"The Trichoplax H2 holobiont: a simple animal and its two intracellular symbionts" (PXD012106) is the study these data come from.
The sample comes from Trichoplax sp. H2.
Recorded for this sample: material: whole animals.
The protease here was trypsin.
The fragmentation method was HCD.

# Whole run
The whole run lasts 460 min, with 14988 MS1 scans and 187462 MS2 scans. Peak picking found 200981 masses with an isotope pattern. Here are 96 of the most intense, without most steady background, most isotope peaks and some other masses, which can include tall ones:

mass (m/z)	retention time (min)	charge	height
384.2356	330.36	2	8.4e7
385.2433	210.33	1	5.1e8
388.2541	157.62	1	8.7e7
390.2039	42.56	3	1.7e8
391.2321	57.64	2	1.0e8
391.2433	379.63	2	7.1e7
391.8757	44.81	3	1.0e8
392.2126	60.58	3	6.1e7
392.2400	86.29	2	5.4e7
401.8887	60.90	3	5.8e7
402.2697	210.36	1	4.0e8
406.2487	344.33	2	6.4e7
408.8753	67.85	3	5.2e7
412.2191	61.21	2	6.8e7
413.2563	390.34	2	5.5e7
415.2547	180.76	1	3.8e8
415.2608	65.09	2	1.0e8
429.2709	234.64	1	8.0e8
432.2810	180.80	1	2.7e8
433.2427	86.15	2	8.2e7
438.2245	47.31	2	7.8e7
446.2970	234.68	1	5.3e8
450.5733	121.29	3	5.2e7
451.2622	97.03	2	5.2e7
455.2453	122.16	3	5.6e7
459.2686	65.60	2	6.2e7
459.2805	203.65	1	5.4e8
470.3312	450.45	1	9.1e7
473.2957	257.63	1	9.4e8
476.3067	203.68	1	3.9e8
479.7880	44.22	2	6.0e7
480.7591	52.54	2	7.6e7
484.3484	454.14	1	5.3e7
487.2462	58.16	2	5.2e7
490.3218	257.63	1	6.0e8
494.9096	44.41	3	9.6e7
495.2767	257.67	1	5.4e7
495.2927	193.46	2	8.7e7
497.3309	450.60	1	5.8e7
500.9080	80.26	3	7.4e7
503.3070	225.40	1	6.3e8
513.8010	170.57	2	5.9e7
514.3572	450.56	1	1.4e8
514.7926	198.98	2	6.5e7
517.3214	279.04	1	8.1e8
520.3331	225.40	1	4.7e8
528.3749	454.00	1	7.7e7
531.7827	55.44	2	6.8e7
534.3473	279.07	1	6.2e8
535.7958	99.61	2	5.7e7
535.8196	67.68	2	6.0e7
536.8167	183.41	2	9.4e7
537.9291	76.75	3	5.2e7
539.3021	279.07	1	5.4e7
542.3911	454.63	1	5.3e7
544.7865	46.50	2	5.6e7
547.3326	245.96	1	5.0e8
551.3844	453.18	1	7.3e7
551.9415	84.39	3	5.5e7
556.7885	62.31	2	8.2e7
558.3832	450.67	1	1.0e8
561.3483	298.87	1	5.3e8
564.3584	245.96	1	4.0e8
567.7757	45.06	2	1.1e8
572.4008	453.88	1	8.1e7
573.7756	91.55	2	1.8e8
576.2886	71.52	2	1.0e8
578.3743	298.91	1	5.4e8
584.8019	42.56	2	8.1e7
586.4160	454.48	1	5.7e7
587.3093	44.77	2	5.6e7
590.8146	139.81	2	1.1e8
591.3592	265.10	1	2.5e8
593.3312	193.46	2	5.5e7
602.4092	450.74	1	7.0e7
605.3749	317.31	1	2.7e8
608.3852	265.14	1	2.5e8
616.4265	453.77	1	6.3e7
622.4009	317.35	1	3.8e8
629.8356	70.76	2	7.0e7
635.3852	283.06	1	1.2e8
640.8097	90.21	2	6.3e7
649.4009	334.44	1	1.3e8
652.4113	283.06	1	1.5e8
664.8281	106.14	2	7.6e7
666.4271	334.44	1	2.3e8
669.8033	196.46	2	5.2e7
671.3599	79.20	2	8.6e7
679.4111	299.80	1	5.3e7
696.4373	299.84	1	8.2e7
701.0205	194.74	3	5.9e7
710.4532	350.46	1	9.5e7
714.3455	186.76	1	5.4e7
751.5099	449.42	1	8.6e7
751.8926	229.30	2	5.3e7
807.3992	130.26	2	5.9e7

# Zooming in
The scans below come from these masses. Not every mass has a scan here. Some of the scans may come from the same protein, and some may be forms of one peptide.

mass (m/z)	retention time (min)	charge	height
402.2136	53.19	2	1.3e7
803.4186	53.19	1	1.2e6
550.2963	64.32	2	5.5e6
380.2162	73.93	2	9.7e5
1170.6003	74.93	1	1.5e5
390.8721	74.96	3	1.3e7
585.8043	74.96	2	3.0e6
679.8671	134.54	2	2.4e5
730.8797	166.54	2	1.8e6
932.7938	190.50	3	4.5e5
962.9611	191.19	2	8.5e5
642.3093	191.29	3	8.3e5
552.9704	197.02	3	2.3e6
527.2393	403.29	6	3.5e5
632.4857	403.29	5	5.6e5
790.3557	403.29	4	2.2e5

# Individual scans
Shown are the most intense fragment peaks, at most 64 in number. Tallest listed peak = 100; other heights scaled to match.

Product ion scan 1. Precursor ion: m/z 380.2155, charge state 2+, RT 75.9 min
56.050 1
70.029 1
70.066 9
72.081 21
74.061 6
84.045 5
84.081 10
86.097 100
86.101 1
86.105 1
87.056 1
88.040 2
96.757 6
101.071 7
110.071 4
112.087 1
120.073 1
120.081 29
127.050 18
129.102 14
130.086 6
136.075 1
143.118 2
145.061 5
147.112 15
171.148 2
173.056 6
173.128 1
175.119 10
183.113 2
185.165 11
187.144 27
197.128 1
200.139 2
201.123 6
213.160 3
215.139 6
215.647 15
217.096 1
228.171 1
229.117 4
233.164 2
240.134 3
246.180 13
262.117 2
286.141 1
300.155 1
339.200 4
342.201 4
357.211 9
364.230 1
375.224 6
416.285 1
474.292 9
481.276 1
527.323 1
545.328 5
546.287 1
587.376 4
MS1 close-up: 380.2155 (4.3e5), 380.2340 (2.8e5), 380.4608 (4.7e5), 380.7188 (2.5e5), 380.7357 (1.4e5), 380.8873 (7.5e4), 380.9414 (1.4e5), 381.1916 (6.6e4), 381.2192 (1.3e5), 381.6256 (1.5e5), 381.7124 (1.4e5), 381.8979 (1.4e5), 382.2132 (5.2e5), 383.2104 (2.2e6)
Ions assigned: 147.112 (y1); 246.180 (y2); 375.224 (y3); 474.292 (y4); 587.376 (y5); 173.056 (b2); 286.141 (b3); 129.102 (y1-18); 130.086 (y1-17); 228.171 (y2-18); 357.211 (y3-18); 145.061 (a2); 185.165 (internal LV-28); 201.123 (internal DL-28); 213.160 (internal LV); 229.117 (internal DL); 342.201 (internal LVE); 72.081 (imm V); 84.045 (imm E-18); 84.081 (imm K-17); 86.097 (imm L/I); 88.040 (imm D)
What it could be:
- GDLVEVK, probability 99%

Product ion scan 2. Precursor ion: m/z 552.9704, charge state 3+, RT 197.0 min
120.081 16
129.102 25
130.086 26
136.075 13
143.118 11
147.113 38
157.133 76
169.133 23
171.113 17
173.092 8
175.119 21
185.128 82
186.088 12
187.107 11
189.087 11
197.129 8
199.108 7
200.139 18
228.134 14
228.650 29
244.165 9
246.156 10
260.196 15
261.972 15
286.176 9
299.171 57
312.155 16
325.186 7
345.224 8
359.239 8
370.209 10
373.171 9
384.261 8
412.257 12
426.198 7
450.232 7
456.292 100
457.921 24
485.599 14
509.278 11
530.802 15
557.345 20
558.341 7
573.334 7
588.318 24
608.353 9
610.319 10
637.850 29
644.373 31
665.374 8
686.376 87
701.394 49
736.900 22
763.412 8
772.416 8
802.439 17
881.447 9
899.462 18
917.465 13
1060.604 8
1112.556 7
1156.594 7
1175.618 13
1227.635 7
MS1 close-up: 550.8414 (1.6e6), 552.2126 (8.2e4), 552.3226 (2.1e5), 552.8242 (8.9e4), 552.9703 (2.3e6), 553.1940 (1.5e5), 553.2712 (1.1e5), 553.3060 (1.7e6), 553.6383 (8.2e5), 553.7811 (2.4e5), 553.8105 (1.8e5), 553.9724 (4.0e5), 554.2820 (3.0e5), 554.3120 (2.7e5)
Ions assigned: 175.119 (y1); 246.156 (y2); 359.239 (y3); 456.292 (y4); 228.650 (y4^2); 557.345 (y5); 644.373 (y6); 701.394 (y7); 802.439 (y8); 917.465 (y9); 185.128 (b2); 299.171 (b3); 412.257 (b4); 899.462 (y9-18); 450.232 (y9-18^2); 1156.594 (y12-18); 1227.635 (y13-18); 610.319 (b7-17); 157.133 (a2); 384.261 (a4); 143.118 (internal GL-28); 171.113 (internal GL); 186.088 (internal AN); 189.087 (internal ST); 199.108 (internal TP); 200.139 (internal NL-28); 228.134 (internal NL); 370.209 (internal ANLA); 373.171 (internal SGLD)
What it could be:
- IANLASGLDTGSTPIAR, probability 99%

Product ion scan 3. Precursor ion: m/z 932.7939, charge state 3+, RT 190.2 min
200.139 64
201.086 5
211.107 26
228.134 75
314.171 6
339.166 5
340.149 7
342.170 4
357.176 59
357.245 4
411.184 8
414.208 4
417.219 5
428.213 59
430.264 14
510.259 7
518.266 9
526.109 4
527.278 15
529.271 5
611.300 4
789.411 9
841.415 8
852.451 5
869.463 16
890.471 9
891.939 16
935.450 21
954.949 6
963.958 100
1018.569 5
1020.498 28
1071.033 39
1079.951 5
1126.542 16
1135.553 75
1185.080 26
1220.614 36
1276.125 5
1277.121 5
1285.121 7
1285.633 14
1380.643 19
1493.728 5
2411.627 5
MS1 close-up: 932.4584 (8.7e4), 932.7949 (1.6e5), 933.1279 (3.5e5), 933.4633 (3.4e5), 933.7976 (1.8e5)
Ions assigned: 417.219 (y3); 518.266 (y4); 789.411 (y7); 890.471 (y8); 1018.569 (y9); 1220.614 (y11); 1380.643 (y12); 1493.728 (y13); 841.415 (y15^2); 891.939 (y16^2); 935.450 (y17^2); 963.958 (y18^2); 1020.498 (y19^2); 1071.033 (y20^2); 1135.553 (y21^2); 1185.080 (y22^2); 1285.121 (y24^2); 228.134 (b2); 357.176 (b3); 428.213 (b4); 527.278 (b5); 954.949 (y18-18^2); 1126.542 (y21-18^2); 1276.125 (y24-18^2); 211.107 (b2-17); 339.166 (b3-18); 340.149 (b3-17); 411.184 (b4-17); 510.259 (b5-17); 852.451 (b8-18); 1285.633 (b13-18); 200.139 (a2); 201.086 (internal EA); 314.171 (internal LEA)
What it could be:
- NLEAVETLGSTSTIC(cam)SDKTGTLTQNR, probability 99%

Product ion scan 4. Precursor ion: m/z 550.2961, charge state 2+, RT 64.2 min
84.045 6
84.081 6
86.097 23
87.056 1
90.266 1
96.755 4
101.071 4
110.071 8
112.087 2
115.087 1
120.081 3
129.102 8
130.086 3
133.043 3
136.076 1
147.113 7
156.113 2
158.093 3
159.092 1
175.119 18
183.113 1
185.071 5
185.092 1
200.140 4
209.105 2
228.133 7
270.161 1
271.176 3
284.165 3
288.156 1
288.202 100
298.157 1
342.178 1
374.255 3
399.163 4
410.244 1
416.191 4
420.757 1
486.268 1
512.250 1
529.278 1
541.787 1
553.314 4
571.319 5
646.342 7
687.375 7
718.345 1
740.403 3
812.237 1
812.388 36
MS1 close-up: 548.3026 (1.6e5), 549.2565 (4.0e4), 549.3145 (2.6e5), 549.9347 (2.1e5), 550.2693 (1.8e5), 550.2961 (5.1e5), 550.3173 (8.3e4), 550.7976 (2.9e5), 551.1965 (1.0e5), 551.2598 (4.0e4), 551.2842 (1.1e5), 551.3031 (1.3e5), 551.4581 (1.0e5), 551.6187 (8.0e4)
Ions assigned: 175.119 (y1); 288.202 (y2); 571.319 (y5); 420.757 (y7^2); 416.191 (b4); 529.278 (b5); 812.388 (b8); 158.093 (y1-17); 271.176 (y2-17); 553.314 (y5-18); 399.163 (b4-17); 512.250 (b5-17); 541.787 (prec-17^2); 86.097 (imm L/I); 112.087 (imm R-17)
What it could be:
- SGDRIPADIR, probability 99%

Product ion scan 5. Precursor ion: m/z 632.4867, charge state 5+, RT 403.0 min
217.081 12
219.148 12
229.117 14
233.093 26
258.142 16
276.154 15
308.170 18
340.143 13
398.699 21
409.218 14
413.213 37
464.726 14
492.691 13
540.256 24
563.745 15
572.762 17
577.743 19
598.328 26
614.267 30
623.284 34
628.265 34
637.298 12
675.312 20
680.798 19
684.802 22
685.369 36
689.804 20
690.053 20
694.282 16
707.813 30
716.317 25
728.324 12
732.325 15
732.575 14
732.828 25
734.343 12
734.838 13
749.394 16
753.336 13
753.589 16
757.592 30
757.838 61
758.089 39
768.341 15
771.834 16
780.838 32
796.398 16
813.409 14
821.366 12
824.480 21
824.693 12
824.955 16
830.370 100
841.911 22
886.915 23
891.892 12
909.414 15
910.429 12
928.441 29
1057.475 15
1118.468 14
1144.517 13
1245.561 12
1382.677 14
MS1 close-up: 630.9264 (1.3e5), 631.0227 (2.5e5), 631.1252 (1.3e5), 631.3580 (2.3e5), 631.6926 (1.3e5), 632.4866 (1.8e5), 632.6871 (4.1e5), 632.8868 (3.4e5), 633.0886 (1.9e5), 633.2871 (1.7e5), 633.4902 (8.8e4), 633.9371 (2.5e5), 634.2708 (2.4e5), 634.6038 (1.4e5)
Ions assigned: 276.154 (y2); 413.213 (y3); 598.328 (y5); 813.409 (y7); 928.441 (y8); 464.726 (y8^2); 1057.475 (y9); 1144.517 (y10); 572.762 (y10^2); 1245.561 (y11); 623.284 (y11^2); 680.798 (y12^2); 716.317 (y13^2); 780.838 (y14^2); 830.370 (y15^2); 886.915 (y16^2); 637.298 (y17^3); 675.312 (y18^3); 233.093 (b2); 540.256 (b5); 258.142 (y2-18); 796.398 (y7-17); 398.699 (y7-17^2); 910.429 (y8-18); 707.813 (y13-17^2); 771.834 (y14-18^2); 821.366 (y15-18^2); 217.081 (internal DT); 229.117 (internal VE); 308.170 (internal VAH); 340.143 (internal AHM); 409.218 (internal TVAH)
What it could be:
- MTVAHMWYDNHIVEADTSEDQSGKHEK, probability 99%

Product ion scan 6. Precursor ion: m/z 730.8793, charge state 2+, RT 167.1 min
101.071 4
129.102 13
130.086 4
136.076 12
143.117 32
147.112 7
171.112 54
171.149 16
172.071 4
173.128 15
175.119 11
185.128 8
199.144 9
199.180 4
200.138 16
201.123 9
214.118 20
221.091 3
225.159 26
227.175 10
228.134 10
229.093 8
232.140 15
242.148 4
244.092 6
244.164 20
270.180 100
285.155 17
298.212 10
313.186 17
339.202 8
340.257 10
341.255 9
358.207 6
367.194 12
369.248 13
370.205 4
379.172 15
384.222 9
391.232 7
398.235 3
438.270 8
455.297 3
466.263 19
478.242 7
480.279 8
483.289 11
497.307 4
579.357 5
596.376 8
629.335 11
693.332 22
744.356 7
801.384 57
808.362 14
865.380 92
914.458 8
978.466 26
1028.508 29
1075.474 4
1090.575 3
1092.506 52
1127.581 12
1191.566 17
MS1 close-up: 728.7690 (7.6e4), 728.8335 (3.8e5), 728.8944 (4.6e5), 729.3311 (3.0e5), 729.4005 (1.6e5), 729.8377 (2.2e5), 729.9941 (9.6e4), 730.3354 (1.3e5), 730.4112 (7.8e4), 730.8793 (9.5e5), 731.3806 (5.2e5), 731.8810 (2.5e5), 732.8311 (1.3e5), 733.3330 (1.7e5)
Ions assigned: 175.119 (y1); 232.140 (y2); 379.172 (y3); 478.242 (y4); 693.332 (y6); 808.362 (y7); 865.380 (y8); 978.466 (y9); 1092.506 (y10); 1191.566 (y11); 171.112 (b2); 270.180 (b3); 369.248 (b4); 483.289 (b5); 596.376 (b6); 629.335 (y6-64); 744.356 (y7-64); 801.384 (y8-64); 1028.508 (y10-64); 1075.474 (y10-17); 1127.581 (y11-64); 466.263 (b5-17); 143.117 (a2); 341.255 (a4); 455.297 (a5); 171.149 (internal VV-28); 173.128 (internal TV-28); 199.144 (internal VV); 200.138 (internal NI-28); 201.123 (internal TV); 214.118 (internal VN); 228.134 (internal NI); 285.155 (internal NIG); 313.186 (internal VVN); 384.222 (internal VNIG)
What it could be:
- GIVVNIGDNTVM(ox)GR, probability 99%

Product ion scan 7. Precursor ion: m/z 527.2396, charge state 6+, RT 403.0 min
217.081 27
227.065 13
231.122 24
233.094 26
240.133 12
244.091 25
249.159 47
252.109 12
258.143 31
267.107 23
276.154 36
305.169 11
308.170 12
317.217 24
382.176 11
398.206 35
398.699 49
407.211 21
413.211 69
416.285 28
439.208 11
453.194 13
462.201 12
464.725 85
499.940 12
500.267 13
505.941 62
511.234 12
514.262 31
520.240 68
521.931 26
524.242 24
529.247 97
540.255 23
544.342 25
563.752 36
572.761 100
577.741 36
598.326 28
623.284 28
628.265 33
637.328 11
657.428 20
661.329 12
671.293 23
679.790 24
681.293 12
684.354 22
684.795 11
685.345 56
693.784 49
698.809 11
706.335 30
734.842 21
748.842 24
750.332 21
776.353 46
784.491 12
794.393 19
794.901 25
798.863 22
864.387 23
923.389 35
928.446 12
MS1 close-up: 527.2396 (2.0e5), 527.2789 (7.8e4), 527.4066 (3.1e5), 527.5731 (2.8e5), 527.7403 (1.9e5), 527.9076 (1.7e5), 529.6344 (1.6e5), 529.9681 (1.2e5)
Same neutral mass as scan 5, in a different charge state and at about the same time. The peaks in common include that scan's b5, y2, y3, y5, y8, y8^2, y10^2 and y11^2.
Ions assigned: 276.154 (y2); 413.211 (y3); 598.326 (y5); 407.211 (y7^2); 928.446 (y8); 464.725 (y8^2); 529.247 (y9^2); 572.761 (y10^2); 382.176 (y10^3); 623.284 (y11^2); 233.094 (b2); 540.255 (b5); 671.293 (b6); 693.784 (b11^2); 750.332 (b12^2); 864.387 (b14^2); 258.143 (y2-18); 398.206 (y7-18^2); 398.699 (y7-17^2); 520.240 (y9-18^2); 563.752 (y10-18^2); 217.081 (internal DT); 244.091 (internal DQ); 252.109 (internal NH); 267.107 (internal HE); 308.170 (internal VAH); 439.208 (internal VAHM)
What it could be:
- MTVAHMWYDNHIVEADTSEDQSGKHEK, probability 99%

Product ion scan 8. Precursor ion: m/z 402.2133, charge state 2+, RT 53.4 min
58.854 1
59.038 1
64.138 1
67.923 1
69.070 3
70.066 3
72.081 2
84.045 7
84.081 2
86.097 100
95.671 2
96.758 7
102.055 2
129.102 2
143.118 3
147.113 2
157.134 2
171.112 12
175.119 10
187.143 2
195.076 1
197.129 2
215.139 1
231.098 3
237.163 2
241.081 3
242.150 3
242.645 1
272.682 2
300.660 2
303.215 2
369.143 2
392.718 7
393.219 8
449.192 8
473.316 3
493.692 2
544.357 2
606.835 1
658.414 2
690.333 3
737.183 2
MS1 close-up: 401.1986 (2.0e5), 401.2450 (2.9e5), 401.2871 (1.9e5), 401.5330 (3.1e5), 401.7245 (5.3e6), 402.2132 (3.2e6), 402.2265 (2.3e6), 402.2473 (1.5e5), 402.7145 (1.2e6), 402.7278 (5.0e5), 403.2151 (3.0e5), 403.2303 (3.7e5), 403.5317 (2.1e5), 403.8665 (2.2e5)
Ions assigned: 175.119 (y1); 449.192 (y3); 690.333 (y6); 171.112 (b2); 242.150 (b3); 143.118 (a2); 86.097 (imm L/I)
What it could be:
- IGALC(cam)NR, probability 85%
- other, probability 15%

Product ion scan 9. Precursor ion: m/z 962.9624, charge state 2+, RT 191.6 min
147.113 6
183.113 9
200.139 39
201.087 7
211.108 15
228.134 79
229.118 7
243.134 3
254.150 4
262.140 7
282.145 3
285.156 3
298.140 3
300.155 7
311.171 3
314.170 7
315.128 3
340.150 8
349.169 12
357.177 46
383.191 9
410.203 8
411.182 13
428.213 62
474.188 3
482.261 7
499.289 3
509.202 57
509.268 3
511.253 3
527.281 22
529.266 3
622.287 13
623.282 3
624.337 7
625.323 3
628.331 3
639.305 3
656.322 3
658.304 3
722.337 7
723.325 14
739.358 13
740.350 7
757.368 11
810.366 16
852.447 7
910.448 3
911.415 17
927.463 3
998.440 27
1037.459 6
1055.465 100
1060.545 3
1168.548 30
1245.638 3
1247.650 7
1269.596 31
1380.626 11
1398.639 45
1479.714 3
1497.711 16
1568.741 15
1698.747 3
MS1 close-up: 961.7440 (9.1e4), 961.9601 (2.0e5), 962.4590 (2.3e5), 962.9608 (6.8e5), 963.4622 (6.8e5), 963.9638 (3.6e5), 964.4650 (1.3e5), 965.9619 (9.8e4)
Relative to scan 3, this peptide measures about 871.45 Da lighter. The peaks in common include that scan's b2, b3, b4 and b5. Moved by the same mass: that scan's y11 to 349.169 (y3 here), y12 to 509.202 (y4 here), y13 to 622.287 (y5 here).
Ions assigned: 147.113 (y1); 262.140 (y2); 349.169 (y3); 509.202 (y4); 622.287 (y5); 723.325 (y6); 810.366 (y7); 911.415 (y8); 998.440 (y9); 1055.465 (y10); 1168.548 (y11); 1269.596 (y12); 1398.639 (y13); 1497.711 (y14); 1568.741 (y15); 228.134 (b2); 357.177 (b3); 428.213 (b4); 527.281 (b5); 656.322 (b6); 757.368 (b7); 1037.459 (y10-18); 1380.626 (y13-18); 1479.714 (y14-18); 211.108 (b2-17); 340.150 (b3-17); 410.203 (b4-18); 411.182 (b4-17); 509.268 (b5-18); 639.305 (b6-17); 739.358 (b7-18); 740.350 (b7-17); 852.447 (b8-18); 910.448 (b9-17); 200.139 (a2); 499.289 (a5); 628.331 (a6); 201.087 (internal EA); 229.118 (internal VE); 243.134 (internal LE); 282.145 (internal EAV-18); 300.155 (internal EAV); 314.170 (internal LEA)
What it could be:
- NLEAVETLGSTSTIC(cam)SDK, probability 99%

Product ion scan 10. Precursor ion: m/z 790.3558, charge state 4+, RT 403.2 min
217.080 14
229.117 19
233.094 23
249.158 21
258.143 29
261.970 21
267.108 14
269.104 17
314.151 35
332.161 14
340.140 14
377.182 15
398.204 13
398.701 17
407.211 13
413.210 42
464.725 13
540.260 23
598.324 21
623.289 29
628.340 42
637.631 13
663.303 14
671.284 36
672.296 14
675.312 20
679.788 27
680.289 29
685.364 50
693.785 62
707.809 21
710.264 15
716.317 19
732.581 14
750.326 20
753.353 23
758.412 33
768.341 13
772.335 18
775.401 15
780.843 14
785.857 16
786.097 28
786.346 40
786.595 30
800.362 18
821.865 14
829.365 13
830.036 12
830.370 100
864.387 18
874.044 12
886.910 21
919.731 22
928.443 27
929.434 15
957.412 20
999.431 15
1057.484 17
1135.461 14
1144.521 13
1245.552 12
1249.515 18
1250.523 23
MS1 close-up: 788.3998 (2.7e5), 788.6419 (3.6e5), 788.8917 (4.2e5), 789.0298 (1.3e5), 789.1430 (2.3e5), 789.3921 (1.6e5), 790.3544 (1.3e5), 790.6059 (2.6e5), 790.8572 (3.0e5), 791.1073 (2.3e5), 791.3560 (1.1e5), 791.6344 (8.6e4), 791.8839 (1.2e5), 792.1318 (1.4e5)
The same neutral mass as scan 7, in a different charge state and at about the same time. Shared peaks include that scan's b12^2, b14^2, y3, y5, y7^2, y8, y8^2 and y11^2.
Ions assigned: 413.210 (y3); 598.324 (y5); 685.364 (y6); 407.211 (y7^2); 928.443 (y8); 464.725 (y8^2); 1057.484 (y9); 1144.521 (y10); 1245.552 (y11); 623.289 (y11^2); 716.317 (y13^2); 780.843 (y14^2); 830.370 (y15^2); 886.910 (y16^2); 675.312 (y18^3); 830.036 (y21^3); 233.094 (b2); 332.161 (b3); 540.260 (b5); 1135.461 (b9); 1249.515 (b10); 693.785 (b11^2); 750.326 (b12^2); 864.387 (b14^2); 957.412 (b16^2); 672.296 (b17^3); 258.143 (y2-18); 398.204 (y7-18^2); 398.701 (y7-17^2); 707.809 (y13-17^2); 772.335 (y14-17^2); 821.865 (y15-17^2); 314.151 (b3-18); 999.431 (b17-17^2); 785.857 (prec-18^4); 786.097 (prec-17^4); 217.080 (internal DT); 229.117 (internal VE); 267.108 (internal HE); 269.104 (internal HM); 340.140 (internal AHM); 786.346 (prec-17^4 13C); 786.595 (prec-17^4 13C2); 1250.523 (b10 13C)
What it could be:
- MTVAHMWYDNHIVEADTSEDQSGKHEK, probability 99%

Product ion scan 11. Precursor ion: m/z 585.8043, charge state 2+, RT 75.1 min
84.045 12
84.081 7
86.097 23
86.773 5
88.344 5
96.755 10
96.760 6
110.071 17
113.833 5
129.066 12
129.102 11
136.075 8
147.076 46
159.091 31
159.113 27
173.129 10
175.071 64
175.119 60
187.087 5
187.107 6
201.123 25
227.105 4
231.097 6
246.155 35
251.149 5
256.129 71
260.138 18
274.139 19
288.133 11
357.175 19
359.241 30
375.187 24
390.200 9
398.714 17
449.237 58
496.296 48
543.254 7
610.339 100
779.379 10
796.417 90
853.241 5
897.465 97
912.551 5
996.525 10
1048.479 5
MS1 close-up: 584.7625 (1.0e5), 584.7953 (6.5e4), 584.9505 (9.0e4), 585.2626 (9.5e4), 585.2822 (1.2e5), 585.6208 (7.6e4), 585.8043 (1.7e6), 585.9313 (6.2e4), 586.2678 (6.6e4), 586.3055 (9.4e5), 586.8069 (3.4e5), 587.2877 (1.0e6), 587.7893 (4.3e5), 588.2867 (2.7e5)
Ions assigned: 175.119 (y1); 246.155 (y2); 359.241 (y3); 496.296 (y4); 610.339 (y5); 796.417 (y6); 398.714 (y6^2); 897.465 (y7); 449.237 (y7^2); 996.525 (y8); 175.071 (b2); 274.139 (b3); 375.187 (b4); 390.200 (y6-17^2); 256.129 (b3-18); 357.175 (b4-18); 543.254 (b5-18); 147.076 (a2); 159.113 (internal SV-28); 173.129 (internal VT-28); 187.107 (internal SV); 201.123 (internal VT); 251.149 (internal HL); 260.138 (internal TW-28); 288.133 (internal TW); 86.097 (imm L/I); 110.071 (imm H); 159.091 (imm W)
What it could be:
- SSVTWNHLAR, probability 99%

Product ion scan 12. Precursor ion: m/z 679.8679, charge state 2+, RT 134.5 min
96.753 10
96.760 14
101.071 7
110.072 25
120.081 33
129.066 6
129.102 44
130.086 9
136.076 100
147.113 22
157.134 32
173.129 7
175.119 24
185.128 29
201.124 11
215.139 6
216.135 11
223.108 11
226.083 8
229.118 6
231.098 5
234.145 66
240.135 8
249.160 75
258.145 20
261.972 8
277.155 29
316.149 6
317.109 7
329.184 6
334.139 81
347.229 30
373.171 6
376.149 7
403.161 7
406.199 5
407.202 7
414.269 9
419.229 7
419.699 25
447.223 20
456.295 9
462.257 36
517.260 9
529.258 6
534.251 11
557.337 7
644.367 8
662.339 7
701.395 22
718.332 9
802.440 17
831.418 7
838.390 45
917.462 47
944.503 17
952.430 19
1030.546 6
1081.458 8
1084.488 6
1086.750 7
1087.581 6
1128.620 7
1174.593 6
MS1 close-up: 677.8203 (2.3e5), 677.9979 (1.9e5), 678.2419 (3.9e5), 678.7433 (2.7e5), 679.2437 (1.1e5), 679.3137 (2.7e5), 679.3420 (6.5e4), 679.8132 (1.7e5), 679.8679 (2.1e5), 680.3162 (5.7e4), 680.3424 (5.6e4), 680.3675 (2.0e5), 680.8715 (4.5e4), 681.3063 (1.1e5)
Relative to scan 2, the neutral mass is about 298.17 Da lighter. Recurring here: that scan's b2, y1, y4, y5, y6, y7, y8 and y9.
Ions assigned: 175.119 (y1); 456.295 (y4); 557.337 (y5); 644.367 (y6); 701.395 (y7); 802.440 (y8); 917.462 (y9); 1030.546 (y10); 1087.581 (y11); 1174.593 (y12); 185.128 (b2); 329.184 (b4); 157.134 (a2)
What it could be:
- LASGLDTGSTPIAR, probability 99%

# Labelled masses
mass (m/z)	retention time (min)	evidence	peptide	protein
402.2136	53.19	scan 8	IGALC(cam)NR	Sodium/potassium-transporting ATPase subunit alpha (B3RIH3)
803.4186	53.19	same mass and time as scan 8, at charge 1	IGALC(cam)NR	Sodium/potassium-transporting ATPase subunit alpha (B3RIH3)
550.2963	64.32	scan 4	SGDRIPADIR	Sodium/potassium-transporting ATPase subunit alpha (B3RIH3)
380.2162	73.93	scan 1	GDLVEVK	Sodium/potassium-transporting ATPase subunit alpha (B3RIH3)
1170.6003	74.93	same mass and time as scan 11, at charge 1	SSVTWNHLAR	Sodium/potassium-transporting ATPase subunit alpha (B3RIH3)
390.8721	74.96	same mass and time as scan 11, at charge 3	SSVTWNHLAR	Sodium/potassium-transporting ATPase subunit alpha (B3RIH3)
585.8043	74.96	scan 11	SSVTWNHLAR	Sodium/potassium-transporting ATPase subunit alpha (B3RIH3)
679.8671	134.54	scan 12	LASGLDTGSTPIAR	Sodium/potassium-transporting ATPase subunit alpha (B3RIH3)
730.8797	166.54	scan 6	GIVVNIGDNTVM(ox)GR	Sodium/potassium-transporting ATPase subunit alpha (B3RIH3)
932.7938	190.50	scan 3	NLEAVETLGSTSTIC(cam)SDKTGTLTQNR	Sodium/potassium-transporting ATPase subunit alpha (B3RIH3)
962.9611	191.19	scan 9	NLEAVETLGSTSTIC(cam)SDK	Sodium/potassium-transporting ATPase subunit alpha (B3RIH3)
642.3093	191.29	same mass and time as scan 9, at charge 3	NLEAVETLGSTSTIC(cam)SDK	Sodium/potassium-transporting ATPase subunit alpha (B3RIH3)
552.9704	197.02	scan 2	IANLASGLDTGSTPIAR	Sodium/potassium-transporting ATPase subunit alpha (B3RIH3)
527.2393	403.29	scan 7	MTVAHMWYDNHIVEADTSEDQSGKHEK	Sodium/potassium-transporting ATPase subunit alpha (B3RIH3)
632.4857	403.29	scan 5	MTVAHMWYDNHIVEADTSEDQSGKHEK	Sodium/potassium-transporting ATPase subunit alpha (B3RIH3)
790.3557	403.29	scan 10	MTVAHMWYDNHIVEADTSEDQSGKHEK	Sodium/potassium-transporting ATPase subunit alpha (B3RIH3)

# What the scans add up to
- Scans 1, 2, 3, 4, 5, 6, 7, 8, 9, 10, 11 and 12: 10 peptides of Sodium/potassium-transporting ATPase subunit alpha (TRIADDRAFT_63163, B3RIH3, Trichoplax adhaerens). These scans cover residues 157-173, 225-255 and 329-398 of its 991 residues.